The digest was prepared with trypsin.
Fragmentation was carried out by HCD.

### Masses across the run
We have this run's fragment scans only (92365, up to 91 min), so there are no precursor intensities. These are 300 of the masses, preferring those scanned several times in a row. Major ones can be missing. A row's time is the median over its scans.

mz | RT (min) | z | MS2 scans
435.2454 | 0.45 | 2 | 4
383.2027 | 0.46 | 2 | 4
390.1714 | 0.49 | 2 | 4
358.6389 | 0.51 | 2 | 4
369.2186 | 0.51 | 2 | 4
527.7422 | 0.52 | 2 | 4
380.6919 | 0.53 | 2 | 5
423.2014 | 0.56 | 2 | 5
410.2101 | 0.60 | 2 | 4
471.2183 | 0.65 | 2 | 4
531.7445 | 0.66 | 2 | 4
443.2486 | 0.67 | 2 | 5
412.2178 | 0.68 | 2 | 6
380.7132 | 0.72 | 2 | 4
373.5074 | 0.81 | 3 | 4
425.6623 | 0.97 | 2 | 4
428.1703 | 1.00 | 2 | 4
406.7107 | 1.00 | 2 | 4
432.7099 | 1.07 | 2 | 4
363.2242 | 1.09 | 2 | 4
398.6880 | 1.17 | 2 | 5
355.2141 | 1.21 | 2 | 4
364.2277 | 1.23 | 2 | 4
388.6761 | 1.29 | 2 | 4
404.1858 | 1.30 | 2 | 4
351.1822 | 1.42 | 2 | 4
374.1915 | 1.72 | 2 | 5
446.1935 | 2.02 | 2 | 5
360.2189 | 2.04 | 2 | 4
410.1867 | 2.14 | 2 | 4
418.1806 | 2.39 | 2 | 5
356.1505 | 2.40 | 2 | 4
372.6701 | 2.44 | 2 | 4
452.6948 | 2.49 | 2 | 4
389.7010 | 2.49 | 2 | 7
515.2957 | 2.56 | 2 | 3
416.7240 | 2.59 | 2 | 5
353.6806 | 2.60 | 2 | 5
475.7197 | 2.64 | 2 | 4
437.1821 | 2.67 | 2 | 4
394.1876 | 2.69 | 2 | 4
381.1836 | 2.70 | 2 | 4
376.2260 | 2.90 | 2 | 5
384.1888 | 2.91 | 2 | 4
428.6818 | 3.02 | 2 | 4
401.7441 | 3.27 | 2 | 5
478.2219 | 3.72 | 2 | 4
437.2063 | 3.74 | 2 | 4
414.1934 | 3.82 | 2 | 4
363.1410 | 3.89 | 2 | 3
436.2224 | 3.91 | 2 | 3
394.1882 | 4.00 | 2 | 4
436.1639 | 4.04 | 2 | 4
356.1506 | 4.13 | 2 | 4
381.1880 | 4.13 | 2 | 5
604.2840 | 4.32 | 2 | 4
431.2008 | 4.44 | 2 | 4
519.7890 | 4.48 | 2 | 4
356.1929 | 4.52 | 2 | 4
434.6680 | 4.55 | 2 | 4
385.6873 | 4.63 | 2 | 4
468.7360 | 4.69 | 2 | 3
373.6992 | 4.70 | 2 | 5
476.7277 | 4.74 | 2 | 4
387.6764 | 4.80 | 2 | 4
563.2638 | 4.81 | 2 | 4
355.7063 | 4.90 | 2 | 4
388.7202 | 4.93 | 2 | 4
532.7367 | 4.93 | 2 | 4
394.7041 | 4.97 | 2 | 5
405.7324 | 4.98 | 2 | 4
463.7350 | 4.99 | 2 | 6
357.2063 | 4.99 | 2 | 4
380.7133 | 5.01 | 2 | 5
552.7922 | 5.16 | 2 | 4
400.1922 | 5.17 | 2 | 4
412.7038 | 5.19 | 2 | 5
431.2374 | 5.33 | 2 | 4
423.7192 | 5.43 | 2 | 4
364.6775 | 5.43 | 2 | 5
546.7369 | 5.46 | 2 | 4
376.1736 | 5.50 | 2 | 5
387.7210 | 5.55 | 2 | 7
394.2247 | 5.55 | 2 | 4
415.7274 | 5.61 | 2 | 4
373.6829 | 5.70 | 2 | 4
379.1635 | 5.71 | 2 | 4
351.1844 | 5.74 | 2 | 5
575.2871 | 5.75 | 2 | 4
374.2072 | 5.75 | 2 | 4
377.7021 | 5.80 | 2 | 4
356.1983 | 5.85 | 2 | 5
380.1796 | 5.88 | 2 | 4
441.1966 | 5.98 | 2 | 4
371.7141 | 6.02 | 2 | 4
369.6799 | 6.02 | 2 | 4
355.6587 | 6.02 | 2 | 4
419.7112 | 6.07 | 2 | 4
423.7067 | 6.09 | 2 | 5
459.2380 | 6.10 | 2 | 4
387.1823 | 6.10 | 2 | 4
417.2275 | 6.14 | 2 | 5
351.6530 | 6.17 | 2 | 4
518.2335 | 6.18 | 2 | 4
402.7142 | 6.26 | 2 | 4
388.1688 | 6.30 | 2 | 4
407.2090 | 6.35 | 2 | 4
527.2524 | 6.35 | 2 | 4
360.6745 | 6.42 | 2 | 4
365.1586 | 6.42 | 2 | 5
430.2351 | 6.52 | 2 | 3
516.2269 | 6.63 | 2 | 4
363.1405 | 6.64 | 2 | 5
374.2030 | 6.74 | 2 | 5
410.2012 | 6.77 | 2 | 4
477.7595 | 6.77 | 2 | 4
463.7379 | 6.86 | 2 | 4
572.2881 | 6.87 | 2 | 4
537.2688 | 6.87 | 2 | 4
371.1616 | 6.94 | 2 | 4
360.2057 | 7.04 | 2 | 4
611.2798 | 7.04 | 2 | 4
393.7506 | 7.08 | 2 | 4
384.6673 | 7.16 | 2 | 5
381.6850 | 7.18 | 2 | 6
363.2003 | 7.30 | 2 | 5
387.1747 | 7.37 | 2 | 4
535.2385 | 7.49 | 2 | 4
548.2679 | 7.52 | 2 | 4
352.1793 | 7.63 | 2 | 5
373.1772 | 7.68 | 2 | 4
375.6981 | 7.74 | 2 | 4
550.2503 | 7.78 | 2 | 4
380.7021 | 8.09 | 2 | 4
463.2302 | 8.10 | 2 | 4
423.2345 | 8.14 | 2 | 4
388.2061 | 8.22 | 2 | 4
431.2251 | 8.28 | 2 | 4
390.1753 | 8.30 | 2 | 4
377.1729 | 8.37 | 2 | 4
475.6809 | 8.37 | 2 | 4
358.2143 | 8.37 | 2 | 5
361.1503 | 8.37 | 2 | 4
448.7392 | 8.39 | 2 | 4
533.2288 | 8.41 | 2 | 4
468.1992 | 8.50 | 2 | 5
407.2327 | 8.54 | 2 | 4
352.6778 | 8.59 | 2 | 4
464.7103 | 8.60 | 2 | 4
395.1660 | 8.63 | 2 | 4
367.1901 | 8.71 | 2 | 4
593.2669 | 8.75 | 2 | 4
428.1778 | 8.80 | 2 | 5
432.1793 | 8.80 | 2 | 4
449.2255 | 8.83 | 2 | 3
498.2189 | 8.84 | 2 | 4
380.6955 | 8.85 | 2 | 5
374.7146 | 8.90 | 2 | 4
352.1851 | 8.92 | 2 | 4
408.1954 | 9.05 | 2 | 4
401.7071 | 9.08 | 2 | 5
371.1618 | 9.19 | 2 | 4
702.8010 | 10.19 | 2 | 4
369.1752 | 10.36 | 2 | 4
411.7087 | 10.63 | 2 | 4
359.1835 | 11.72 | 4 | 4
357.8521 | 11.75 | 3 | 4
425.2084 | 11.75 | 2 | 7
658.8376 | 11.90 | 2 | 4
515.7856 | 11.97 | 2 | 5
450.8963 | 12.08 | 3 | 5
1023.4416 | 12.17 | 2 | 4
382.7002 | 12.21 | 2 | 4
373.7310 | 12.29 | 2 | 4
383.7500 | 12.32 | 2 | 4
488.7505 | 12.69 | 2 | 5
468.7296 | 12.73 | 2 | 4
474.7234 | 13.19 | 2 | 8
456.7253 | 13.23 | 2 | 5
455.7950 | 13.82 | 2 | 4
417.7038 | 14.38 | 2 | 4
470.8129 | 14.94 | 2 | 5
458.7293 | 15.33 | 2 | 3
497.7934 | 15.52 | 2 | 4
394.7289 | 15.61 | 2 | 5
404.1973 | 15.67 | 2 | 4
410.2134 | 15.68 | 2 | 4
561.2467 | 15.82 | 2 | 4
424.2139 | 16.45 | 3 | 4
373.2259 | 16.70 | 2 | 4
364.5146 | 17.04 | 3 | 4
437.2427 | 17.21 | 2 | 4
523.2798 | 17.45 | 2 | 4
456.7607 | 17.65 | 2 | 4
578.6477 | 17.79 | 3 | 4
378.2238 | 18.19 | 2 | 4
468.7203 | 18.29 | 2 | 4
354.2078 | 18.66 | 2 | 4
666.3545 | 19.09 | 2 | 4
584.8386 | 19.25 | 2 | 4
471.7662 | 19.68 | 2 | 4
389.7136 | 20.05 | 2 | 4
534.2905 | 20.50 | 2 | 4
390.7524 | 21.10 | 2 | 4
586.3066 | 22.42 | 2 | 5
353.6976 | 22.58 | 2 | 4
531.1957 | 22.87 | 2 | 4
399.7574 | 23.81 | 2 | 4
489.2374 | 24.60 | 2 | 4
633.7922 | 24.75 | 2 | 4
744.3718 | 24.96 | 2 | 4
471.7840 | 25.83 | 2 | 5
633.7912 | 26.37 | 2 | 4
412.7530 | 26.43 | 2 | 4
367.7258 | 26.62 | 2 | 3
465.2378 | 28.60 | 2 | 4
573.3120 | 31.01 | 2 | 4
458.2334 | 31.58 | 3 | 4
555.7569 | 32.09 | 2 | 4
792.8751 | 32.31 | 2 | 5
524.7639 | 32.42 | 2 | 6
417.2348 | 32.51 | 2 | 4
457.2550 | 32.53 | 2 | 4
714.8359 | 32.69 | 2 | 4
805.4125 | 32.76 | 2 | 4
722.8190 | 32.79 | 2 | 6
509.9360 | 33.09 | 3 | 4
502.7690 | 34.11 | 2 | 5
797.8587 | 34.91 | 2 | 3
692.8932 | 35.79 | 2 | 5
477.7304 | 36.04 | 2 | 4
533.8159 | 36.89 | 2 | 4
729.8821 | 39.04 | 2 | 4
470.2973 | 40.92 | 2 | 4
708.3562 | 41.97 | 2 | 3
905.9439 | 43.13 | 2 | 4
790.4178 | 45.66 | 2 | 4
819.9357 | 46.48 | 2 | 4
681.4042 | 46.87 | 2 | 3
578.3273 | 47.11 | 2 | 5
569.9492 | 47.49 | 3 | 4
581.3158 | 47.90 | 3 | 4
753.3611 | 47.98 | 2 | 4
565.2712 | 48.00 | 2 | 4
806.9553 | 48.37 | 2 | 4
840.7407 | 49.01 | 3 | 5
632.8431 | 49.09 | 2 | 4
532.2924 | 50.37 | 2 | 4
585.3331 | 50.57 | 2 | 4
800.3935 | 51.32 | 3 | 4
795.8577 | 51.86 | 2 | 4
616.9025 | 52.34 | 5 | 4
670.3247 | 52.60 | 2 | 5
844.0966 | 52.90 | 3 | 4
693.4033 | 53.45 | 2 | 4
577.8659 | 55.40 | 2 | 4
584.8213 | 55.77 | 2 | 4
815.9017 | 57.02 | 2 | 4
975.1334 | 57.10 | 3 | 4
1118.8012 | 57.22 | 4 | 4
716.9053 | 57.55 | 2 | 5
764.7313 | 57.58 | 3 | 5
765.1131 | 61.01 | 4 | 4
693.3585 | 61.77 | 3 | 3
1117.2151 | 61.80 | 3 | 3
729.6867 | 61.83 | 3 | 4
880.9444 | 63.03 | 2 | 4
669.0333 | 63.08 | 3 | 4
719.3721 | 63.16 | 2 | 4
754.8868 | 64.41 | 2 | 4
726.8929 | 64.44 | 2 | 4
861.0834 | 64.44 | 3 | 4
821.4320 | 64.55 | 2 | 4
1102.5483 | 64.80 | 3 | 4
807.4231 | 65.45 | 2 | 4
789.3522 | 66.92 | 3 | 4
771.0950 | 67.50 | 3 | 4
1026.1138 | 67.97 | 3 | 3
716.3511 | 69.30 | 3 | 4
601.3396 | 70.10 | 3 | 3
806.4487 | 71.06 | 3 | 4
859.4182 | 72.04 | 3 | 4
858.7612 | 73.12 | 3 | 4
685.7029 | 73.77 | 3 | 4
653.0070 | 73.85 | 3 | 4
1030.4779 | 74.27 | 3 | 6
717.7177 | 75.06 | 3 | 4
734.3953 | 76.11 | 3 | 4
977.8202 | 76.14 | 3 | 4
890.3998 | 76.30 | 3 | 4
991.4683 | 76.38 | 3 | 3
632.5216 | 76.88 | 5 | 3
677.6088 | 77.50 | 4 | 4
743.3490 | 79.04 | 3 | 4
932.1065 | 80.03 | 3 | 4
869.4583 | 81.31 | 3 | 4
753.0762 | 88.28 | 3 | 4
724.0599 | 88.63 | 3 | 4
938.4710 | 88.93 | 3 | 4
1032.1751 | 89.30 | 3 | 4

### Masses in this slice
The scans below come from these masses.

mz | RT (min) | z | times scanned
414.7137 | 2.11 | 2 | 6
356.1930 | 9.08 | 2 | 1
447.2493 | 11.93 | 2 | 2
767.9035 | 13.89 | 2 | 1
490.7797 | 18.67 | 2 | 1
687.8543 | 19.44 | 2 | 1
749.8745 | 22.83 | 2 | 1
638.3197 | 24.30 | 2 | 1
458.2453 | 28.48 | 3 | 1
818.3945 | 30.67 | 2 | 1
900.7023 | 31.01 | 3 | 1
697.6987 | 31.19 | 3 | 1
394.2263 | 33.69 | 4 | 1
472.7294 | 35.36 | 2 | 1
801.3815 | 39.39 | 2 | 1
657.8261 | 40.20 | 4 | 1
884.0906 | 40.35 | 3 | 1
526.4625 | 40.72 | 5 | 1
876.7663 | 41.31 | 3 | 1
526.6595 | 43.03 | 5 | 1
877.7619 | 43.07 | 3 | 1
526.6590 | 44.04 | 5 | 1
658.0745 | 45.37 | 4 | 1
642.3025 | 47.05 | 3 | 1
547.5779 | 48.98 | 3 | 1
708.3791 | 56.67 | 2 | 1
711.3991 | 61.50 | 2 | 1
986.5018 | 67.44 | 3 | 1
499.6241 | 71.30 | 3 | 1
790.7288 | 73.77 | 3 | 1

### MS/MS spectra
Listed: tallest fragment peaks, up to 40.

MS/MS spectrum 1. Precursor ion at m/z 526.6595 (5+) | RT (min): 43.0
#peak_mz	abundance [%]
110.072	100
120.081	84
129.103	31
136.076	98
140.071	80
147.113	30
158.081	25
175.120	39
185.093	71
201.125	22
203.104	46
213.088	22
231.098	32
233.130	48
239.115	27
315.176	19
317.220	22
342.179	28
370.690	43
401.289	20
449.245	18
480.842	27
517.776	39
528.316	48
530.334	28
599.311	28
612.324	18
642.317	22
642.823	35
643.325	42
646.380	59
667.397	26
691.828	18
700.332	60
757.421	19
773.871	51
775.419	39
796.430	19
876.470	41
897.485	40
Match: ETPYLTHQIFN[Deamidated]SYHTEHELLR [98%]
Peak labels: {"110.072": "immonium H", "120.081": "immonium F", "136.076": "immonium Y", "175.120": "y1", "203.104": "a2", "213.088": "b2-H2O", "231.098": "b2", "239.115": "int. TH", "401.289": "y3", "449.245": "y7 2+", "517.776": "y8 2+", "530.334": "y4", "599.311": "y9 2+", "642.317": "y15 3+", "642.823": "y10 2+", "643.325": "y10 2+ isotope", "667.397": "y5", "691.828": "y11-NH3 2+", "700.332": "y11 2+", "773.871": "y12 2+", "796.430": "y6", "897.485": "y7"}

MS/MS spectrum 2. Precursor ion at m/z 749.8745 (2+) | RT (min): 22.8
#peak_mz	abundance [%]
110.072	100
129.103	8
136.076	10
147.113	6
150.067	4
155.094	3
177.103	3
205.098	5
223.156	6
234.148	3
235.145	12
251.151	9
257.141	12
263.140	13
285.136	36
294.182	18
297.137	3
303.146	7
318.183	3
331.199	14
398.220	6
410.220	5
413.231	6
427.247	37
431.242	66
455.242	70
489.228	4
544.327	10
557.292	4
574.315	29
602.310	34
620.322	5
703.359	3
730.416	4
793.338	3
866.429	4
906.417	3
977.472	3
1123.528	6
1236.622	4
Match: VYIEQYEKDPSK [99%]
Peak labels: {"129.103": "y1-H2O", "136.076": "immonium Y", "147.113": "y1", "234.148": "y2", "235.145": "a2", "263.140": "b2", "331.199": "y3", "489.228": "y8-NH3 2+", "557.292": "y5-NH3", "574.315": "y5", "703.359": "y6", "866.429": "y7", "977.472": "y8-NH3", "1123.528": "y9", "1236.622": "y10"}

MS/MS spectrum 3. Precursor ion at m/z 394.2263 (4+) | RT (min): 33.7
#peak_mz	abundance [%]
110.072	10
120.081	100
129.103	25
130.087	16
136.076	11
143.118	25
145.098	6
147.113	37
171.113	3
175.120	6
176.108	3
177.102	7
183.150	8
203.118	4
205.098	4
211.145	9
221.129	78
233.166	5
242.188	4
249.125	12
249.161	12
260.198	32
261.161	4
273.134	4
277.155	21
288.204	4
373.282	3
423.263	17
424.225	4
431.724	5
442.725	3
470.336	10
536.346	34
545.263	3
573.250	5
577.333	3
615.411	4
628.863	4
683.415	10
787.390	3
Match: FGLPSHNHLTPILK [90%]
Peak labels: {"110.072": "immonium H", "120.081": "immonium F", "129.103": "y1-H2O", "130.087": "y1-NH3", "147.113": "y1", "177.102": "a2", "205.098": "b2", "242.188": "y2-H2O", "260.198": "y2", "373.282": "y3", "470.336": "y4", "628.863": "y11 2+"}

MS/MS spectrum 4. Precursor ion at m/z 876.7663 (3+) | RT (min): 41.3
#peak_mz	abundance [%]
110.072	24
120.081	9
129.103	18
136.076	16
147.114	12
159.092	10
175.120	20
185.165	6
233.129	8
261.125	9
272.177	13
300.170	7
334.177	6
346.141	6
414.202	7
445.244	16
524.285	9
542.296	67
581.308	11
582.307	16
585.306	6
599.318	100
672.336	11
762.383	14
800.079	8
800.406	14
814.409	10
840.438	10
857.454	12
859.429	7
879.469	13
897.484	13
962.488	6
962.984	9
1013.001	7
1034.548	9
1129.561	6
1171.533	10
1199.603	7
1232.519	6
Against scan 1, the neutral mass is about 0.98 Da lighter. Recurring here: that scan's y1, y7 and y9 2+.
Match: ETPYLTHQIFNSYHTEHELLR [90%]
Peak labels: {"110.072": "immonium H", "120.081": "immonium F", "136.076": "immonium Y", "175.120": "y1", "599.318": "y9 2+", "800.079": "y19 3+", "800.406": "y19 3+ isotope", "879.469": "y7-H2O", "897.484": "y7", "962.488": "y15 2+", "962.984": "y15 2+ isotope", "1013.001": "y16 2+", "1034.548": "y8", "1199.603": "y19 2+"}

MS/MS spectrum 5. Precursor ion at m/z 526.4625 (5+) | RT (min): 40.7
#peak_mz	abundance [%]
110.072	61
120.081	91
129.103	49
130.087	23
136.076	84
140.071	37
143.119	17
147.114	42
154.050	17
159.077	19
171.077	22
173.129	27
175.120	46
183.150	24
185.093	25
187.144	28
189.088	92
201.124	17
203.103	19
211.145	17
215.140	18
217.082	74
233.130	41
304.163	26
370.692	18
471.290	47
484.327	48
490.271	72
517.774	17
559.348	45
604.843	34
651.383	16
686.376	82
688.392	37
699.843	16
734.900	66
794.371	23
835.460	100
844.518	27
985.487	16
Compared with scan 1, the neutral mass is about 0.98 Da lighter. The peaks in common include that scan's y1 and y8 2+. Moved by the same mass, divided by the ion's charge: scan 1's y11 2+ to 699.843.
Match: ETPYLTHQIFNSYHTEHELLR [60%]
Peak labels: {"110.072": "immonium H", "120.081": "immonium F", "136.076": "immonium Y", "175.120": "y1", "203.103": "a2", "517.774": "y8 2+", "699.843": "y11 2+"}

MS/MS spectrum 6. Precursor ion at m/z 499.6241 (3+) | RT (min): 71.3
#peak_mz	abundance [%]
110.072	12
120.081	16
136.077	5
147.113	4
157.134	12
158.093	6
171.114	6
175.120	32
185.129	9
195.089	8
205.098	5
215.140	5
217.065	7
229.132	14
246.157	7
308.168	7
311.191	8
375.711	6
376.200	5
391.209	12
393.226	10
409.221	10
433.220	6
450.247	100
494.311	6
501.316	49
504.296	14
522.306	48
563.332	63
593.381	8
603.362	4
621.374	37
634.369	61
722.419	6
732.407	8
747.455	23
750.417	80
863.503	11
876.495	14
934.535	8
Match: HGLTLVELALGFAR [99%]
Peak labels: {"110.072": "immonium H", "120.081": "immonium F", "157.134": "int. LA-CO", "158.093": "y1-NH3", "171.114": "int. GL", "175.120": "y1", "185.129": "int. LA", "195.089": "b2", "205.098": "int. GF", "215.140": "int. LT", "229.132": "y2-NH3", "246.157": "y2", "311.191": "b6 2+", "375.711": "b7 2+", "376.200": "y3-NH3", "391.209": "b4-H2O", "393.226": "y3", "409.221": "b4", "433.220": "y4-NH3", "450.247": "y4", "494.311": "a5", "504.296": "b5-H2O", "522.306": "b5", "563.332": "y5", "593.381": "a6", "603.362": "b6-H2O", "621.374": "b6", "634.369": "y6", "722.419": "a7", "732.407": "b7-H2O", "747.455": "y7", "750.417": "b7", "863.503": "b8", "876.495": "y8", "934.535": "b9"}

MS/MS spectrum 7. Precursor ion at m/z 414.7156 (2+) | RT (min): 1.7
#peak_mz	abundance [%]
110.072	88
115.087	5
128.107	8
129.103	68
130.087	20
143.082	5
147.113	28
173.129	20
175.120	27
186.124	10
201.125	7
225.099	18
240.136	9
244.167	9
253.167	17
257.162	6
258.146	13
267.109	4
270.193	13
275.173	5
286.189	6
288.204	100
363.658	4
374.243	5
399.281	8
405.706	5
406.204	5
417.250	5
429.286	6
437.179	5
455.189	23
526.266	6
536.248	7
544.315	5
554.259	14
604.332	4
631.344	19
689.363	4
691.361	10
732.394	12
Match: HSTEVQK [99%]
Peak labels: {"110.072": "immonium H", "129.103": "y1-H2O", "130.087": "y1-NH3", "147.113": "y1", "225.099": "b2", "257.162": "y2-H2O", "258.146": "y2-NH3", "275.173": "y2", "374.243": "y3", "405.706": "p-H2O 2+", "406.204": "p-NH3 2+", "437.179": "b4-H2O", "455.189": "b4", "526.266": "a5", "536.248": "b5-H2O", "554.259": "b5", "604.332": "y5", "691.361": "y6"}

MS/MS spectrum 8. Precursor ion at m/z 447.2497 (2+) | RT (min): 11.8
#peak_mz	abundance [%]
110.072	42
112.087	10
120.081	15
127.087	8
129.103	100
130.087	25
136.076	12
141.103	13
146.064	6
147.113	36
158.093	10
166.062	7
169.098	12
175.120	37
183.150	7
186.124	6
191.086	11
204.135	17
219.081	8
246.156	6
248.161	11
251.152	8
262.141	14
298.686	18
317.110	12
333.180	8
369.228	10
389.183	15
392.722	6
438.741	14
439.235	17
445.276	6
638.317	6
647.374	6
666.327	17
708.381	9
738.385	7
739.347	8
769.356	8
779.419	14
Match: KVPYQMK [50%]
Peak labels: {"129.103": "y1-H2O", "130.087": "y1-NH3", "136.076": "immonium Y", "147.113": "y1", "389.183": "y3-NH3", "438.741": "p-NH3 2+", "666.327": "y5"}

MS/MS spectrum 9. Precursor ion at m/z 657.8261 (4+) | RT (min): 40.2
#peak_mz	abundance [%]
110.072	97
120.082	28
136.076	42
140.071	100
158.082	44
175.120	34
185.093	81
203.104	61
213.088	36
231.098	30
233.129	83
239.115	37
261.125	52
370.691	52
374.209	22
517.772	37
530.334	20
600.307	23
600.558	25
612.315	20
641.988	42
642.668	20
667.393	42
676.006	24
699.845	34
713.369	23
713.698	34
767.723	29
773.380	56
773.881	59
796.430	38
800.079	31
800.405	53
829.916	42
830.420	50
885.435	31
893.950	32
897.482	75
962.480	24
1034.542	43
Same neutral mass as scan 4, at another charge. The peaks in common include that scan's y1, y7, y8, y15 2+ and y19 3+.
Match: ETPYLTHQIFNSYHTEHELLR [99%]
Peak labels: {"110.072": "immonium H", "120.082": "immonium F", "136.076": "immonium Y", "175.120": "y1", "203.104": "a2", "213.088": "b2-H2O", "231.098": "b2", "233.129": "int. PY-CO", "239.115": "int. TH", "261.125": "int. PY", "374.209": "int. PYL", "517.772": "y8 2+", "530.334": "y4", "600.307": "y19 4+", "600.558": "y19 4+ isotope", "612.315": "int. PYLTH", "641.988": "y15 3+", "667.393": "y5", "699.845": "y11 2+", "713.369": "y17 3+", "713.698": "y17 3+ isotope", "767.723": "y18 3+", "773.380": "y12 2+", "773.881": "y12 2+ isotope", "796.430": "y6", "800.079": "y19 3+", "829.916": "y13 2+", "830.420": "y13 2+ isotope", "885.435": "y14-NH3 2+", "893.950": "y14 2+", "897.482": "y7", "962.480": "y15 2+", "1034.542": "y8"}

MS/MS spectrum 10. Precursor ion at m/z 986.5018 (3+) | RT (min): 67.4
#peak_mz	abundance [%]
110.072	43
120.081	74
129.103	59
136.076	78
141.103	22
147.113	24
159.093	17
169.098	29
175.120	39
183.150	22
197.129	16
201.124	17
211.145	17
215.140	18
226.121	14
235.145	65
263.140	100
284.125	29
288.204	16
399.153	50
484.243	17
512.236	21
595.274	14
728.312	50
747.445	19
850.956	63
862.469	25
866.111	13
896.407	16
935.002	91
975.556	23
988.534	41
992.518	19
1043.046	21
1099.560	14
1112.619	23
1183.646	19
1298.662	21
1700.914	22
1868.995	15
Match: VYVPADDLTDPAPATTFAHLDATTVLSR [90%]
Peak labels: {"110.072": "immonium H", "120.081": "immonium F", "136.076": "immonium Y", "141.103": "int. PA-CO", "169.098": "int. PA", "175.120": "y1", "197.129": "int. VP", "201.124": "int. TV", "215.140": "int. LT", "235.145": "a2", "263.140": "b2", "284.125": "int. PAD", "399.153": "int. PADD", "512.236": "int. PADDL", "747.445": "y7", "850.956": "y16 2+", "862.469": "y8", "866.111": "y25 3+", "935.002": "y18 2+", "975.556": "y9", "992.518": "y19 2+", "1043.046": "y20 2+", "1112.619": "y10", "1183.646": "y11", "1298.662": "y25 2+", "1700.914": "y16", "1868.995": "y18"}

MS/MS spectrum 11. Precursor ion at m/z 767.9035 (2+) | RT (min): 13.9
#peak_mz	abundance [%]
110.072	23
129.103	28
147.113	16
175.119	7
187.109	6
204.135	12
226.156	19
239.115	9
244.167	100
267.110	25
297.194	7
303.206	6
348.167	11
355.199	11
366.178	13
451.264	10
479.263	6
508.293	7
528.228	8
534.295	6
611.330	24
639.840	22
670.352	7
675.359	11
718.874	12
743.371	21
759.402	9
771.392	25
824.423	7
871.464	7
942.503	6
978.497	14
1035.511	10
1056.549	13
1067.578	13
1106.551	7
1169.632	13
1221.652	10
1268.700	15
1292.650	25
Match: HEVLNAKPENVER [99%]
Peak labels: {"110.072": "immonium H", "175.119": "y1", "239.115": "a2", "267.110": "b2", "297.194": "int. AKP", "348.167": "b3-H2O", "355.199": "int. KPE", "366.178": "b3", "451.264": "a4", "479.263": "b4", "743.371": "y6", "871.464": "y7", "942.503": "y8", "1056.549": "y9", "1169.632": "y10", "1268.700": "y11"}

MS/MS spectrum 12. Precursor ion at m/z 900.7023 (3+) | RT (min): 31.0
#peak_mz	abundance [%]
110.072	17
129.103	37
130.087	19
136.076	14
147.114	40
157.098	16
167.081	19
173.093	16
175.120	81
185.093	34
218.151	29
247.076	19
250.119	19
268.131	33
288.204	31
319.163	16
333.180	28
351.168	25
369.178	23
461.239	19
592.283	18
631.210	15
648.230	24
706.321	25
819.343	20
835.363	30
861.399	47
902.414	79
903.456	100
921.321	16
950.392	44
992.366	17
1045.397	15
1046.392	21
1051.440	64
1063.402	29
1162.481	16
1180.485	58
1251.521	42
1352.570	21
Match: MDTDNASADAAAP[Oxidation]TTAETDENMQDAK [99%]
Peak labels: {"129.103": "y1-H2O", "130.087": "y1-NH3", "147.114": "y1", "157.098": "int. AP[Oxidation]-CO", "173.093": "int. TA", "185.093": "int. AP[Oxidation]", "218.151": "y2", "247.076": "b2", "333.180": "y3", "461.239": "y4", "592.283": "y5", "631.210": "b6-NH3", "648.230": "b6", "706.321": "y6", "835.363": "y7", "921.321": "b9", "950.392": "y8", "992.366": "b10", "1045.397": "b11-H2O", "1051.440": "y9", "1063.402": "b11", "1162.481": "y10-H2O", "1180.485": "y10", "1251.521": "y11", "1352.570": "y12"}

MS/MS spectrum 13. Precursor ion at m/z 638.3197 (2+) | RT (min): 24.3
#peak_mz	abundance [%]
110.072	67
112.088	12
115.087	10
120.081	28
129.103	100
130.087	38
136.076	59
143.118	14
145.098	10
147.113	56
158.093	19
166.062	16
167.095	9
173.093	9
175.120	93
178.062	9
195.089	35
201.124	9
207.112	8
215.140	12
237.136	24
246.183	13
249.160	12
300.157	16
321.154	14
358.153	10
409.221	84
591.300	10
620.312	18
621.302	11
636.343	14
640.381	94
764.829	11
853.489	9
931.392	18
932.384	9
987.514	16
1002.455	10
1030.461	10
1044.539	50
Match: RDPFDDGQVVK [90%]
Peak labels: {"112.088": "immonium R-NH3", "120.081": "immonium F", "129.103": "y1-H2O", "130.087": "y1-NH3", "147.113": "y1", "246.183": "y2", "931.392": "b8", "1030.461": "b9"}

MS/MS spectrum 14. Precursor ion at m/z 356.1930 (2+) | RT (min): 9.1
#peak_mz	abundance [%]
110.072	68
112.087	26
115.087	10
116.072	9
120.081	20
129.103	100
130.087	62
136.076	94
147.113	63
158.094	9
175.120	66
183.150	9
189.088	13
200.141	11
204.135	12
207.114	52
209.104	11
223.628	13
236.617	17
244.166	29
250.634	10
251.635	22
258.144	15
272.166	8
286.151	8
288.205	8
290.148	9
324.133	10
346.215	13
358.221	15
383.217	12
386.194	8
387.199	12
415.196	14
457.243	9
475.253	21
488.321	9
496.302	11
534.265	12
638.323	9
Match: HADLAGK [85%]
Peak labels: {"110.072": "immonium H", "129.103": "y1-H2O", "130.087": "y1-NH3", "147.113": "y1", "204.135": "y2", "209.104": "b2", "258.144": "y3-NH3", "324.133": "b3"}

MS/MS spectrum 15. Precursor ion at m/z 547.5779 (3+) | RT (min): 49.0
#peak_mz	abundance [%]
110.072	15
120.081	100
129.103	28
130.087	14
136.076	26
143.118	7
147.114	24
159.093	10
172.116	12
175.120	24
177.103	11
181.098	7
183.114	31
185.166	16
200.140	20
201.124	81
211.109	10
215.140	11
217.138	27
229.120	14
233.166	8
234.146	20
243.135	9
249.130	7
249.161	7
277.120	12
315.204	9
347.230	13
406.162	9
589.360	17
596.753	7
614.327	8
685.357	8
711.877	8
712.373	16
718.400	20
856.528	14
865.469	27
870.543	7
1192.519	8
Match: MLGFSSSDMHELMR [35%]
Peak labels: {"110.072": "immonium H", "120.081": "immonium F", "175.120": "y1", "217.138": "a2", "596.753": "y10 2+", "685.357": "y5", "1192.519": "y10"}

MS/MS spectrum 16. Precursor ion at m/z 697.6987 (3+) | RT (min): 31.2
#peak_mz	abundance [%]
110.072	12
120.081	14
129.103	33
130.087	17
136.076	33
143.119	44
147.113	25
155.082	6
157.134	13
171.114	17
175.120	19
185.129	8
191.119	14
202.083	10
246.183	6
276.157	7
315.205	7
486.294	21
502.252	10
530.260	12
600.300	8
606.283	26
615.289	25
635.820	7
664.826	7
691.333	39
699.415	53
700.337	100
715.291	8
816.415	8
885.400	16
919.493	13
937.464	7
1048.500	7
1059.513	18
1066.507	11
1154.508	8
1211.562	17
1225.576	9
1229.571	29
Match: KIGGAPPPSGGLPGTLNSDEAR [55%]
Peak labels: {"175.120": "y1", "530.260": "y10 2+", "919.493": "b11", "1059.513": "y10"}

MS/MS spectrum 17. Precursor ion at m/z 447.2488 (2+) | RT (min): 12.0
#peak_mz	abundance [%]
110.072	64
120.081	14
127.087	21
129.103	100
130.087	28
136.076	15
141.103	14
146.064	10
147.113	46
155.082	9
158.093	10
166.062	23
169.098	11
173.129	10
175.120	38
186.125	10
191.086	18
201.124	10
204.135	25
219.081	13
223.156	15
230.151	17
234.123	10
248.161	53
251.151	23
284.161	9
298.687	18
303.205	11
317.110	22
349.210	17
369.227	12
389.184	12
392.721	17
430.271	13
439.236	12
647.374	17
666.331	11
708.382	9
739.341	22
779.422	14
Match: KVPYQMK [55%]
Peak labels: {"129.103": "y1-H2O", "130.087": "y1-NH3", "136.076": "immonium Y", "147.113": "y1", "389.184": "y3-NH3", "666.331": "y5"}

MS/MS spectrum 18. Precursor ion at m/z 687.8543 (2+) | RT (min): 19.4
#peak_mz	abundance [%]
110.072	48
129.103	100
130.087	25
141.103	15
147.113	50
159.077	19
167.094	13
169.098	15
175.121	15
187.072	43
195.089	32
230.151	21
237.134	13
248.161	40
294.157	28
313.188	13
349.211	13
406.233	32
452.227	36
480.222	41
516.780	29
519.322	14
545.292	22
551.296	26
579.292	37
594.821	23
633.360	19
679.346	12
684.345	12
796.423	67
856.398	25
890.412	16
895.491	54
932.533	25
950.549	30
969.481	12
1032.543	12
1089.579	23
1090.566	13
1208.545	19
Match: GEVGHVYNIGTTK [99%]
Peak labels: {"110.072": "immonium H", "129.103": "y1-H2O", "130.087": "y1-NH3", "147.113": "y1", "159.077": "a2", "167.094": "int. GH-CO", "187.072": "b2", "195.089": "int. GH", "230.151": "y2-H2O", "237.134": "int. HV", "248.161": "y2", "294.157": "int. VGH", "349.211": "y3", "406.233": "y4", "452.227": "a5", "480.222": "b5", "516.780": "y9 2+", "545.292": "y10 2+", "551.296": "a6", "579.292": "b6", "594.821": "y11 2+", "633.360": "y6", "679.346": "p-NH3 2+", "796.423": "y7", "856.398": "b8", "895.491": "y8", "969.481": "b9", "1032.543": "y9", "1089.579": "y10"}

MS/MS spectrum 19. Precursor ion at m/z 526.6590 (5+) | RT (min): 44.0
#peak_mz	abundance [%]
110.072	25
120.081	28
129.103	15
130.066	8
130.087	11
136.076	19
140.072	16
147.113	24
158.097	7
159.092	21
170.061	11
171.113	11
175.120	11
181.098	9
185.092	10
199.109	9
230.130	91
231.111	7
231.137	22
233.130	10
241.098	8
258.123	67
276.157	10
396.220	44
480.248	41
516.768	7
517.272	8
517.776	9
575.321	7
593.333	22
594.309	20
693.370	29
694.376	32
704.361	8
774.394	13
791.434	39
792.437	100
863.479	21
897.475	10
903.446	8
Match: ETPYLTHQIFN[Deamidated]SYHTEHELLR [25%] / ETPYLTHQ[Deamidated]IFNSYHTEHELLR [5%]
Peak labels under the best match: {"110.072": "immonium H", "120.081": "immonium F", "136.076": "immonium Y", "175.120": "y1", "517.776": "y8 2+", "897.475": "y7"}

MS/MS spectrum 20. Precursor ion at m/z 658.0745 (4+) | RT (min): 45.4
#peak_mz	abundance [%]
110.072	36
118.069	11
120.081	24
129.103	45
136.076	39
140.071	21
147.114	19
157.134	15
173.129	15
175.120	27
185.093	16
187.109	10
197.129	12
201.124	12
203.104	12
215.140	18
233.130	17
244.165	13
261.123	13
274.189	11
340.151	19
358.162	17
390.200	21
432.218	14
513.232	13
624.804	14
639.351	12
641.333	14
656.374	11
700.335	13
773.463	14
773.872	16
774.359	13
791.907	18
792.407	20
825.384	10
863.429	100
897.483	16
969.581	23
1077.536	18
The same neutral mass as scan 1, in a different charge state, but 2 min later. Shared peaks include scan 1's y1, y7, y11 2+ and y12 2+.
Match: ETPYLTHQIFN[Deamidated]SYHTEHELLR [55%]
Peak labels: {"110.072": "immonium H", "120.081": "immonium F", "136.076": "immonium Y", "175.120": "y1", "203.104": "a2", "390.200": "y6-NH3 2+", "700.335": "y11 2+", "773.872": "y12 2+", "897.483": "y7"}

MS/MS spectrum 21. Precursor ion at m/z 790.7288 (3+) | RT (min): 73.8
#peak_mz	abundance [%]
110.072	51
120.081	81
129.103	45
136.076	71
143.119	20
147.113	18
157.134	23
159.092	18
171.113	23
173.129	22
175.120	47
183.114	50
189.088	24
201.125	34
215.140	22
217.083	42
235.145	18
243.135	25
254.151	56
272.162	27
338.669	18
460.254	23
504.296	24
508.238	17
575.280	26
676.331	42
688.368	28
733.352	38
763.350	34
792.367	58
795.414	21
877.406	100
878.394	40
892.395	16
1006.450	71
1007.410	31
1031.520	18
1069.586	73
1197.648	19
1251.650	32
Match: EDPSLKPILEEIESGGPAAMMR [90%]
Peak labels: {"175.120": "y1", "217.083": "a2", "338.669": "y6 2+", "508.238": "y4", "676.331": "y6", "733.352": "y7", "877.406": "y9", "1006.450": "y10", "1251.650": "b11"}

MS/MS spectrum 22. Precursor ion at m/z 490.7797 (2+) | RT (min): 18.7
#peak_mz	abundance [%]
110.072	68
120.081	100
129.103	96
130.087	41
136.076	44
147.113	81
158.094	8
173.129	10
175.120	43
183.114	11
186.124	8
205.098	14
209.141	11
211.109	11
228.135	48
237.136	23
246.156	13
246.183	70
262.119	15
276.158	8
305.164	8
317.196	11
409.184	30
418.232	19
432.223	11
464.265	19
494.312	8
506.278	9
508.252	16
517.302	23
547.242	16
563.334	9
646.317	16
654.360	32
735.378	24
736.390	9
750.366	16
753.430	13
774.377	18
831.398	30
Match: LNVHVGDVK [99%]
Peak labels: {"110.072": "immonium H", "129.103": "y1-H2O", "130.087": "y1-NH3", "147.113": "y1", "209.141": "int. VH-CO", "211.109": "b2-NH3", "228.135": "b2", "237.136": "int. VH", "246.183": "y2", "409.184": "int. HVGD", "418.232": "y4", "464.265": "b4", "517.302": "y5", "563.334": "b5", "654.360": "y6", "735.378": "b7", "753.430": "y7"}
Probably mixed in: FGGAVDDAAR, charge 2, m/z 489.74; its peaks: y1 175.120, b2 205.098, y2 246.156, b3 262.119, y3 317.196, y4 432.223, y6 646.317, y8 774.377, y9 831.398

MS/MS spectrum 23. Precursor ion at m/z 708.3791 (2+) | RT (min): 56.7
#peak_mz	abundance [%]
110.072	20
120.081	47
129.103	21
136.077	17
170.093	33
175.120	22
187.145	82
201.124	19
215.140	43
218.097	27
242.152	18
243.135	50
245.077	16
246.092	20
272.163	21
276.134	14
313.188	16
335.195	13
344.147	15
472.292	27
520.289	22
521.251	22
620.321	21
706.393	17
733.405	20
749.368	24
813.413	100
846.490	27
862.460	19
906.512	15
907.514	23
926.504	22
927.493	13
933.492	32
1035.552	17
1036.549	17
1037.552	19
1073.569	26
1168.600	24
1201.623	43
Match: TIGAFLPEDSPLR [99%]
Peak labels: {"120.081": "immonium F", "175.120": "y1", "187.145": "a2", "215.140": "b2", "242.152": "int. IGA", "245.077": "int. ED", "272.163": "b3", "276.134": "int. GAF", "472.292": "y4", "813.413": "y7", "926.504": "y8", "1073.569": "y9", "1201.623": "y11"}
Probably mixed in: LEIQAIADDITSK, charge 2, m/z 708.88; its peaks: b2 243.135, y3 335.195, y7 749.368, y8 862.460, y9 933.492

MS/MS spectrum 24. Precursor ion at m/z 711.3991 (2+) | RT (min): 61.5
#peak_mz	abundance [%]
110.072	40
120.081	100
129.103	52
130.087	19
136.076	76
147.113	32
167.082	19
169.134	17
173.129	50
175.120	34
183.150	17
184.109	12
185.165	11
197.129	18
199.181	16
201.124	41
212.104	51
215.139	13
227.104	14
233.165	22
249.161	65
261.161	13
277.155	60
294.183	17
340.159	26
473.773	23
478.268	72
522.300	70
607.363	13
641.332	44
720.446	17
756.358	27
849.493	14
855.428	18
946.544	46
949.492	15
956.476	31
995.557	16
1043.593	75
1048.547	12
Match: YLFLNAVANQLR [60%]
Peak labels: {"120.081": "immonium F", "136.076": "immonium Y", "175.120": "y1", "249.161": "a2", "277.155": "b2"}

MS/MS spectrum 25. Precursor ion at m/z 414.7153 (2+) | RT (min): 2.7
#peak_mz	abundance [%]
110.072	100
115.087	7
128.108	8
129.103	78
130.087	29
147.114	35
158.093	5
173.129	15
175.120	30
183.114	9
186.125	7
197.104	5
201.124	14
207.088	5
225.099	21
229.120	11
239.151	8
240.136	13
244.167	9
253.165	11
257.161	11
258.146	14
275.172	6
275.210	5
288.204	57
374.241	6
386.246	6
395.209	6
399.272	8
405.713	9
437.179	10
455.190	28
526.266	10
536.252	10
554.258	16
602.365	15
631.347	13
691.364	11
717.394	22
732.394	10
The same precursor as scan 7. Recurring here: scan 7's b2, b4, b5, y1, y2, y3 and y6.
Match: HSTEVQK [99%]
Peak labels: {"110.072": "immonium H", "129.103": "y1-H2O", "130.087": "y1-NH3", "147.114": "y1", "197.104": "a2", "201.124": "int. EV-CO", "207.088": "b2-H2O", "225.099": "b2", "229.120": "int. EV", "257.161": "y2-H2O", "258.146": "y2-NH3", "275.172": "y2", "374.241": "y3", "405.713": "p-H2O 2+", "437.179": "b4-H2O", "455.190": "b4", "526.266": "a5", "536.252": "b5-H2O", "554.258": "b5", "691.364": "y6"}

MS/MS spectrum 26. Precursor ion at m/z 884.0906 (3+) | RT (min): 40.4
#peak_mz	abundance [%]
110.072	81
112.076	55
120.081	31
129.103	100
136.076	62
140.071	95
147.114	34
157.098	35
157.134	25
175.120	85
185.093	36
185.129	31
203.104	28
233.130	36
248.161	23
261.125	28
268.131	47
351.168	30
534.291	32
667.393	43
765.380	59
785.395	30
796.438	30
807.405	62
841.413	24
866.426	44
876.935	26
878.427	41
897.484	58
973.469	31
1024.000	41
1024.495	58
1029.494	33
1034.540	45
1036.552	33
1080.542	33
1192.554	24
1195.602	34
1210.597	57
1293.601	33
Match: no reliable match

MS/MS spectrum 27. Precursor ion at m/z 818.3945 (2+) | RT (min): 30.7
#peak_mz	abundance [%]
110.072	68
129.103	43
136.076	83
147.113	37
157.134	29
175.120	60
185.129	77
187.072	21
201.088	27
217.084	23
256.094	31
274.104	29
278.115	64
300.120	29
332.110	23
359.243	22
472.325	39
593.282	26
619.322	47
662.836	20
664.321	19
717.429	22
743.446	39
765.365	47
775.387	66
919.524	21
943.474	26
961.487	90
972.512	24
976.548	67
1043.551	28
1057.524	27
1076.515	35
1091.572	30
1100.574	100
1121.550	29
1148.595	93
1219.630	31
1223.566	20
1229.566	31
Match: ISVEMDPVTGSE[Methyl]TEK [20%] / ISVEMDPVTGSETE[Methyl]K [20%]
Peak labels under the best match: {"129.103": "y1-H2O", "147.113": "y1", "664.321": "y6", "765.365": "y7", "943.474": "y9-H2O", "961.487": "y9", "1076.515": "y10"}

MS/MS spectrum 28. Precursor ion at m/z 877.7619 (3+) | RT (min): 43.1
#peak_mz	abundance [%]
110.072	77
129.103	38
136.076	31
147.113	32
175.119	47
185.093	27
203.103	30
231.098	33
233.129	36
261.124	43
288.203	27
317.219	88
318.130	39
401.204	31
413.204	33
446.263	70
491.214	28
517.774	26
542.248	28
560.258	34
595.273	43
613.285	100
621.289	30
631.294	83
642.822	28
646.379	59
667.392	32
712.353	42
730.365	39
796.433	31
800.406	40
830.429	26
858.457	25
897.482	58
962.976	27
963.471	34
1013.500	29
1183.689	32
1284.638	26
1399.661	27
Match: ETPYLTHQIFN[Deamidated]SYHTEHELLR as its M+2 isotope [90%]
Peak labels: {"110.072": "immonium H", "136.076": "immonium Y", "175.119": "y1", "203.103": "a2", "231.098": "b2", "288.203": "y2", "491.214": "b4", "517.774": "y8 2+", "642.822": "y10 2+", "667.392": "y5", "796.433": "y6", "800.406": "y19 3+", "897.482": "y7", "962.976": "y15 2+", "963.471": "y15 2+ isotope", "1013.500": "y16 2+", "1284.638": "y10", "1399.661": "y11"}

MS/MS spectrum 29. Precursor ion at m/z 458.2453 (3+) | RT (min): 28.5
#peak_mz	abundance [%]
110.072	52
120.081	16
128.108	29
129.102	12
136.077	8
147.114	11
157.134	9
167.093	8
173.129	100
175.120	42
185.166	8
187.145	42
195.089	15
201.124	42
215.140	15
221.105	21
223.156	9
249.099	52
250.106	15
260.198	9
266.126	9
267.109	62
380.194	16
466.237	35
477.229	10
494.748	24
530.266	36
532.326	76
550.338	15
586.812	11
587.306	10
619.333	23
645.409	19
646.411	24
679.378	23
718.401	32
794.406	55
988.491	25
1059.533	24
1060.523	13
Match: VTLAGHDEYIVR [99%]
Peak labels: {"110.072": "immonium H", "136.077": "immonium Y", "167.093": "int. GH-CO", "173.129": "a2", "175.120": "y1", "187.145": "int. TL-CO", "195.089": "int. GH", "201.124": "b2", "215.140": "int. TL", "266.126": "int. AGH", "466.237": "y7 2+", "494.748": "y8 2+", "530.266": "y9 2+", "532.326": "y4-H2O", "550.338": "y4", "586.812": "y10 2+", "679.378": "y5", "794.406": "y6", "988.491": "y8", "1059.533": "y9"}

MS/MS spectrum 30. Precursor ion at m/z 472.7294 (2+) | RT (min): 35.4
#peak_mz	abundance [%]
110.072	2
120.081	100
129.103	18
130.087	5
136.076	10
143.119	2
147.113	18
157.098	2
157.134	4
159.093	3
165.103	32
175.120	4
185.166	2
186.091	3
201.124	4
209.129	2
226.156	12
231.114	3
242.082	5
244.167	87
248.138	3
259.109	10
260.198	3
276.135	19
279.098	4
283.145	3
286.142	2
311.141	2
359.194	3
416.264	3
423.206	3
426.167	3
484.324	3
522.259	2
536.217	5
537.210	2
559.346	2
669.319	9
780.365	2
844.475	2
Match: FQFYDPK [99%]
Peak labels: {"120.081": "immonium F", "129.103": "y1-H2O", "130.087": "y1-NH3", "136.076": "immonium Y", "147.113": "y1", "226.156": "y2-H2O", "244.167": "y2", "248.138": "a2", "259.109": "b2-NH3", "276.135": "b2", "279.098": "int. YD", "283.145": "int. FY-CO", "311.141": "int. FY", "359.194": "y3", "423.206": "b3", "426.167": "int. FYD", "522.259": "y4", "780.365": "y6-NH3"}

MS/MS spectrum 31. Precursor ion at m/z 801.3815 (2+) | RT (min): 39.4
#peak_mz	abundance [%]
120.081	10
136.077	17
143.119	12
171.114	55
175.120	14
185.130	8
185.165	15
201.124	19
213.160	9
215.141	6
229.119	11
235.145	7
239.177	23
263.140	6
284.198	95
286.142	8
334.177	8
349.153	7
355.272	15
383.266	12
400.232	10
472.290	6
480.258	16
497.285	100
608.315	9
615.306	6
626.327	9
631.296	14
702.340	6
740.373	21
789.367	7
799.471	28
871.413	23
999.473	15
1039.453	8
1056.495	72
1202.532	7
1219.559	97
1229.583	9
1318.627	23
Match: DLGSPETLSAPEEEK [90%]
Peak labels: {"201.124": "a2", "229.119": "b2", "286.142": "b3", "615.306": "y11 2+", "631.296": "y5", "702.340": "y6", "789.367": "y7", "1229.583": "y11"}
Probably mixed in: VALVYGQMNEPPGAR, charge 2, m/z 801.41; its peaks: b2 171.114, y1 175.120, b3 284.198, b4 383.266, y4 400.232, y5 497.285, y6 626.327, y7 740.373, y8 871.413, y9 999.473, y10 1056.495, y11 1219.559, y12 1318.627

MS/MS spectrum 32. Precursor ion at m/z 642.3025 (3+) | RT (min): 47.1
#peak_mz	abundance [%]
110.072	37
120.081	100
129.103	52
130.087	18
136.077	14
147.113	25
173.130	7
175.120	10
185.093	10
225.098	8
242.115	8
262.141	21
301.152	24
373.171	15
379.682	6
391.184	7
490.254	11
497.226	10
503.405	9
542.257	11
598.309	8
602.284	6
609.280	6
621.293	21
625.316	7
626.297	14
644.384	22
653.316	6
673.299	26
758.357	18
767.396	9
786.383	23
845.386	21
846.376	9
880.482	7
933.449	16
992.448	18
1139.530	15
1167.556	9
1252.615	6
Match: KGDPSGMLFFSHMVEDK [99%]
Peak labels: {"110.072": "immonium H", "120.081": "immonium F", "129.103": "y1-H2O", "130.087": "y1-NH3", "147.113": "y1", "185.093": "int. PS", "225.098": "int. SH", "242.115": "int. PSG", "262.141": "y2", "301.152": "b3", "373.171": "y3-H2O", "379.682": "y6 2+", "391.184": "y3", "490.254": "y4", "542.257": "b6", "621.293": "y5", "673.299": "b7", "758.357": "y6", "786.383": "b8", "845.386": "y7", "933.449": "b9", "992.448": "y8", "1139.530": "y9", "1167.556": "b11", "1252.615": "y10"}

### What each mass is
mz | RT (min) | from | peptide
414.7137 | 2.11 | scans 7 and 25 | HSTEVQK
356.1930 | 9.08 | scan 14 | HADLAGK
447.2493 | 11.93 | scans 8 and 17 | KVPYQMK (uncertain)
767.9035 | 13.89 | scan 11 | HEVLNAKPENVER
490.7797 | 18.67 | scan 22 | LNVHVGDVK
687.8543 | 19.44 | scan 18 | GEVGHVYNIGTTK
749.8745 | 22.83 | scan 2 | VYIEQYEKDPSK
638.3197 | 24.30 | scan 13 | RDPFDDGQVVK
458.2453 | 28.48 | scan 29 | VTLAGHDEYIVR
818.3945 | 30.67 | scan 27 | ISVEMDPVTGSE[Methyl]TEK (only a guess)
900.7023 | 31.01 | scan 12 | MDTDNASADAAAP[Oxidation]TTAETDENMQDAK
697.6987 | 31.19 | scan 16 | KIGGAPPPSGGLPGTLNSDEAR (uncertain)
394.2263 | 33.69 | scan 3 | FGLPSHNHLTPILK
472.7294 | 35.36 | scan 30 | FQFYDPK
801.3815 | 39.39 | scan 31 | DLGSPETLSAPEEEK
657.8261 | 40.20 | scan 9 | ETPYLTHQIFNSYHTEHELLR
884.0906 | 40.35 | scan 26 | unlabelled
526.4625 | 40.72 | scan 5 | ETPYLTHQIFNSYHTEHELLR (uncertain)
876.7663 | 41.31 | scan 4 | ETPYLTHQIFNSYHTEHELLR
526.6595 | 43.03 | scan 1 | ETPYLTHQIFN[Deamidated]SYHTEHELLR
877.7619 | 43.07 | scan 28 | ETPYLTHQIFN[Deamidated]SYHTEHELLR as its M+2 isotope
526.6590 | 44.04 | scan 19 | ETPYLTHQIFN[Deamidated]SYHTEHELLR (only a guess)
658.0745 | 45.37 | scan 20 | ETPYLTHQIFN[Deamidated]SYHTEHELLR (uncertain)
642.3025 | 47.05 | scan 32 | KGDPSGMLFFSHMVEDK
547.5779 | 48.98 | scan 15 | MLGFSSSDMHELMR (only a guess)
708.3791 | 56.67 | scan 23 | TIGAFLPEDSPLR
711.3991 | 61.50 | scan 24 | YLFLNAVANQLR (uncertain)
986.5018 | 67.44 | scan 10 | VYVPADDLTDPAPATTFAHLDATTVLSR
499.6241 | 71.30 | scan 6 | HGLTLVELALGFAR
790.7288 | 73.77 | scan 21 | EDPSLKPILEEIESGGPAAMMR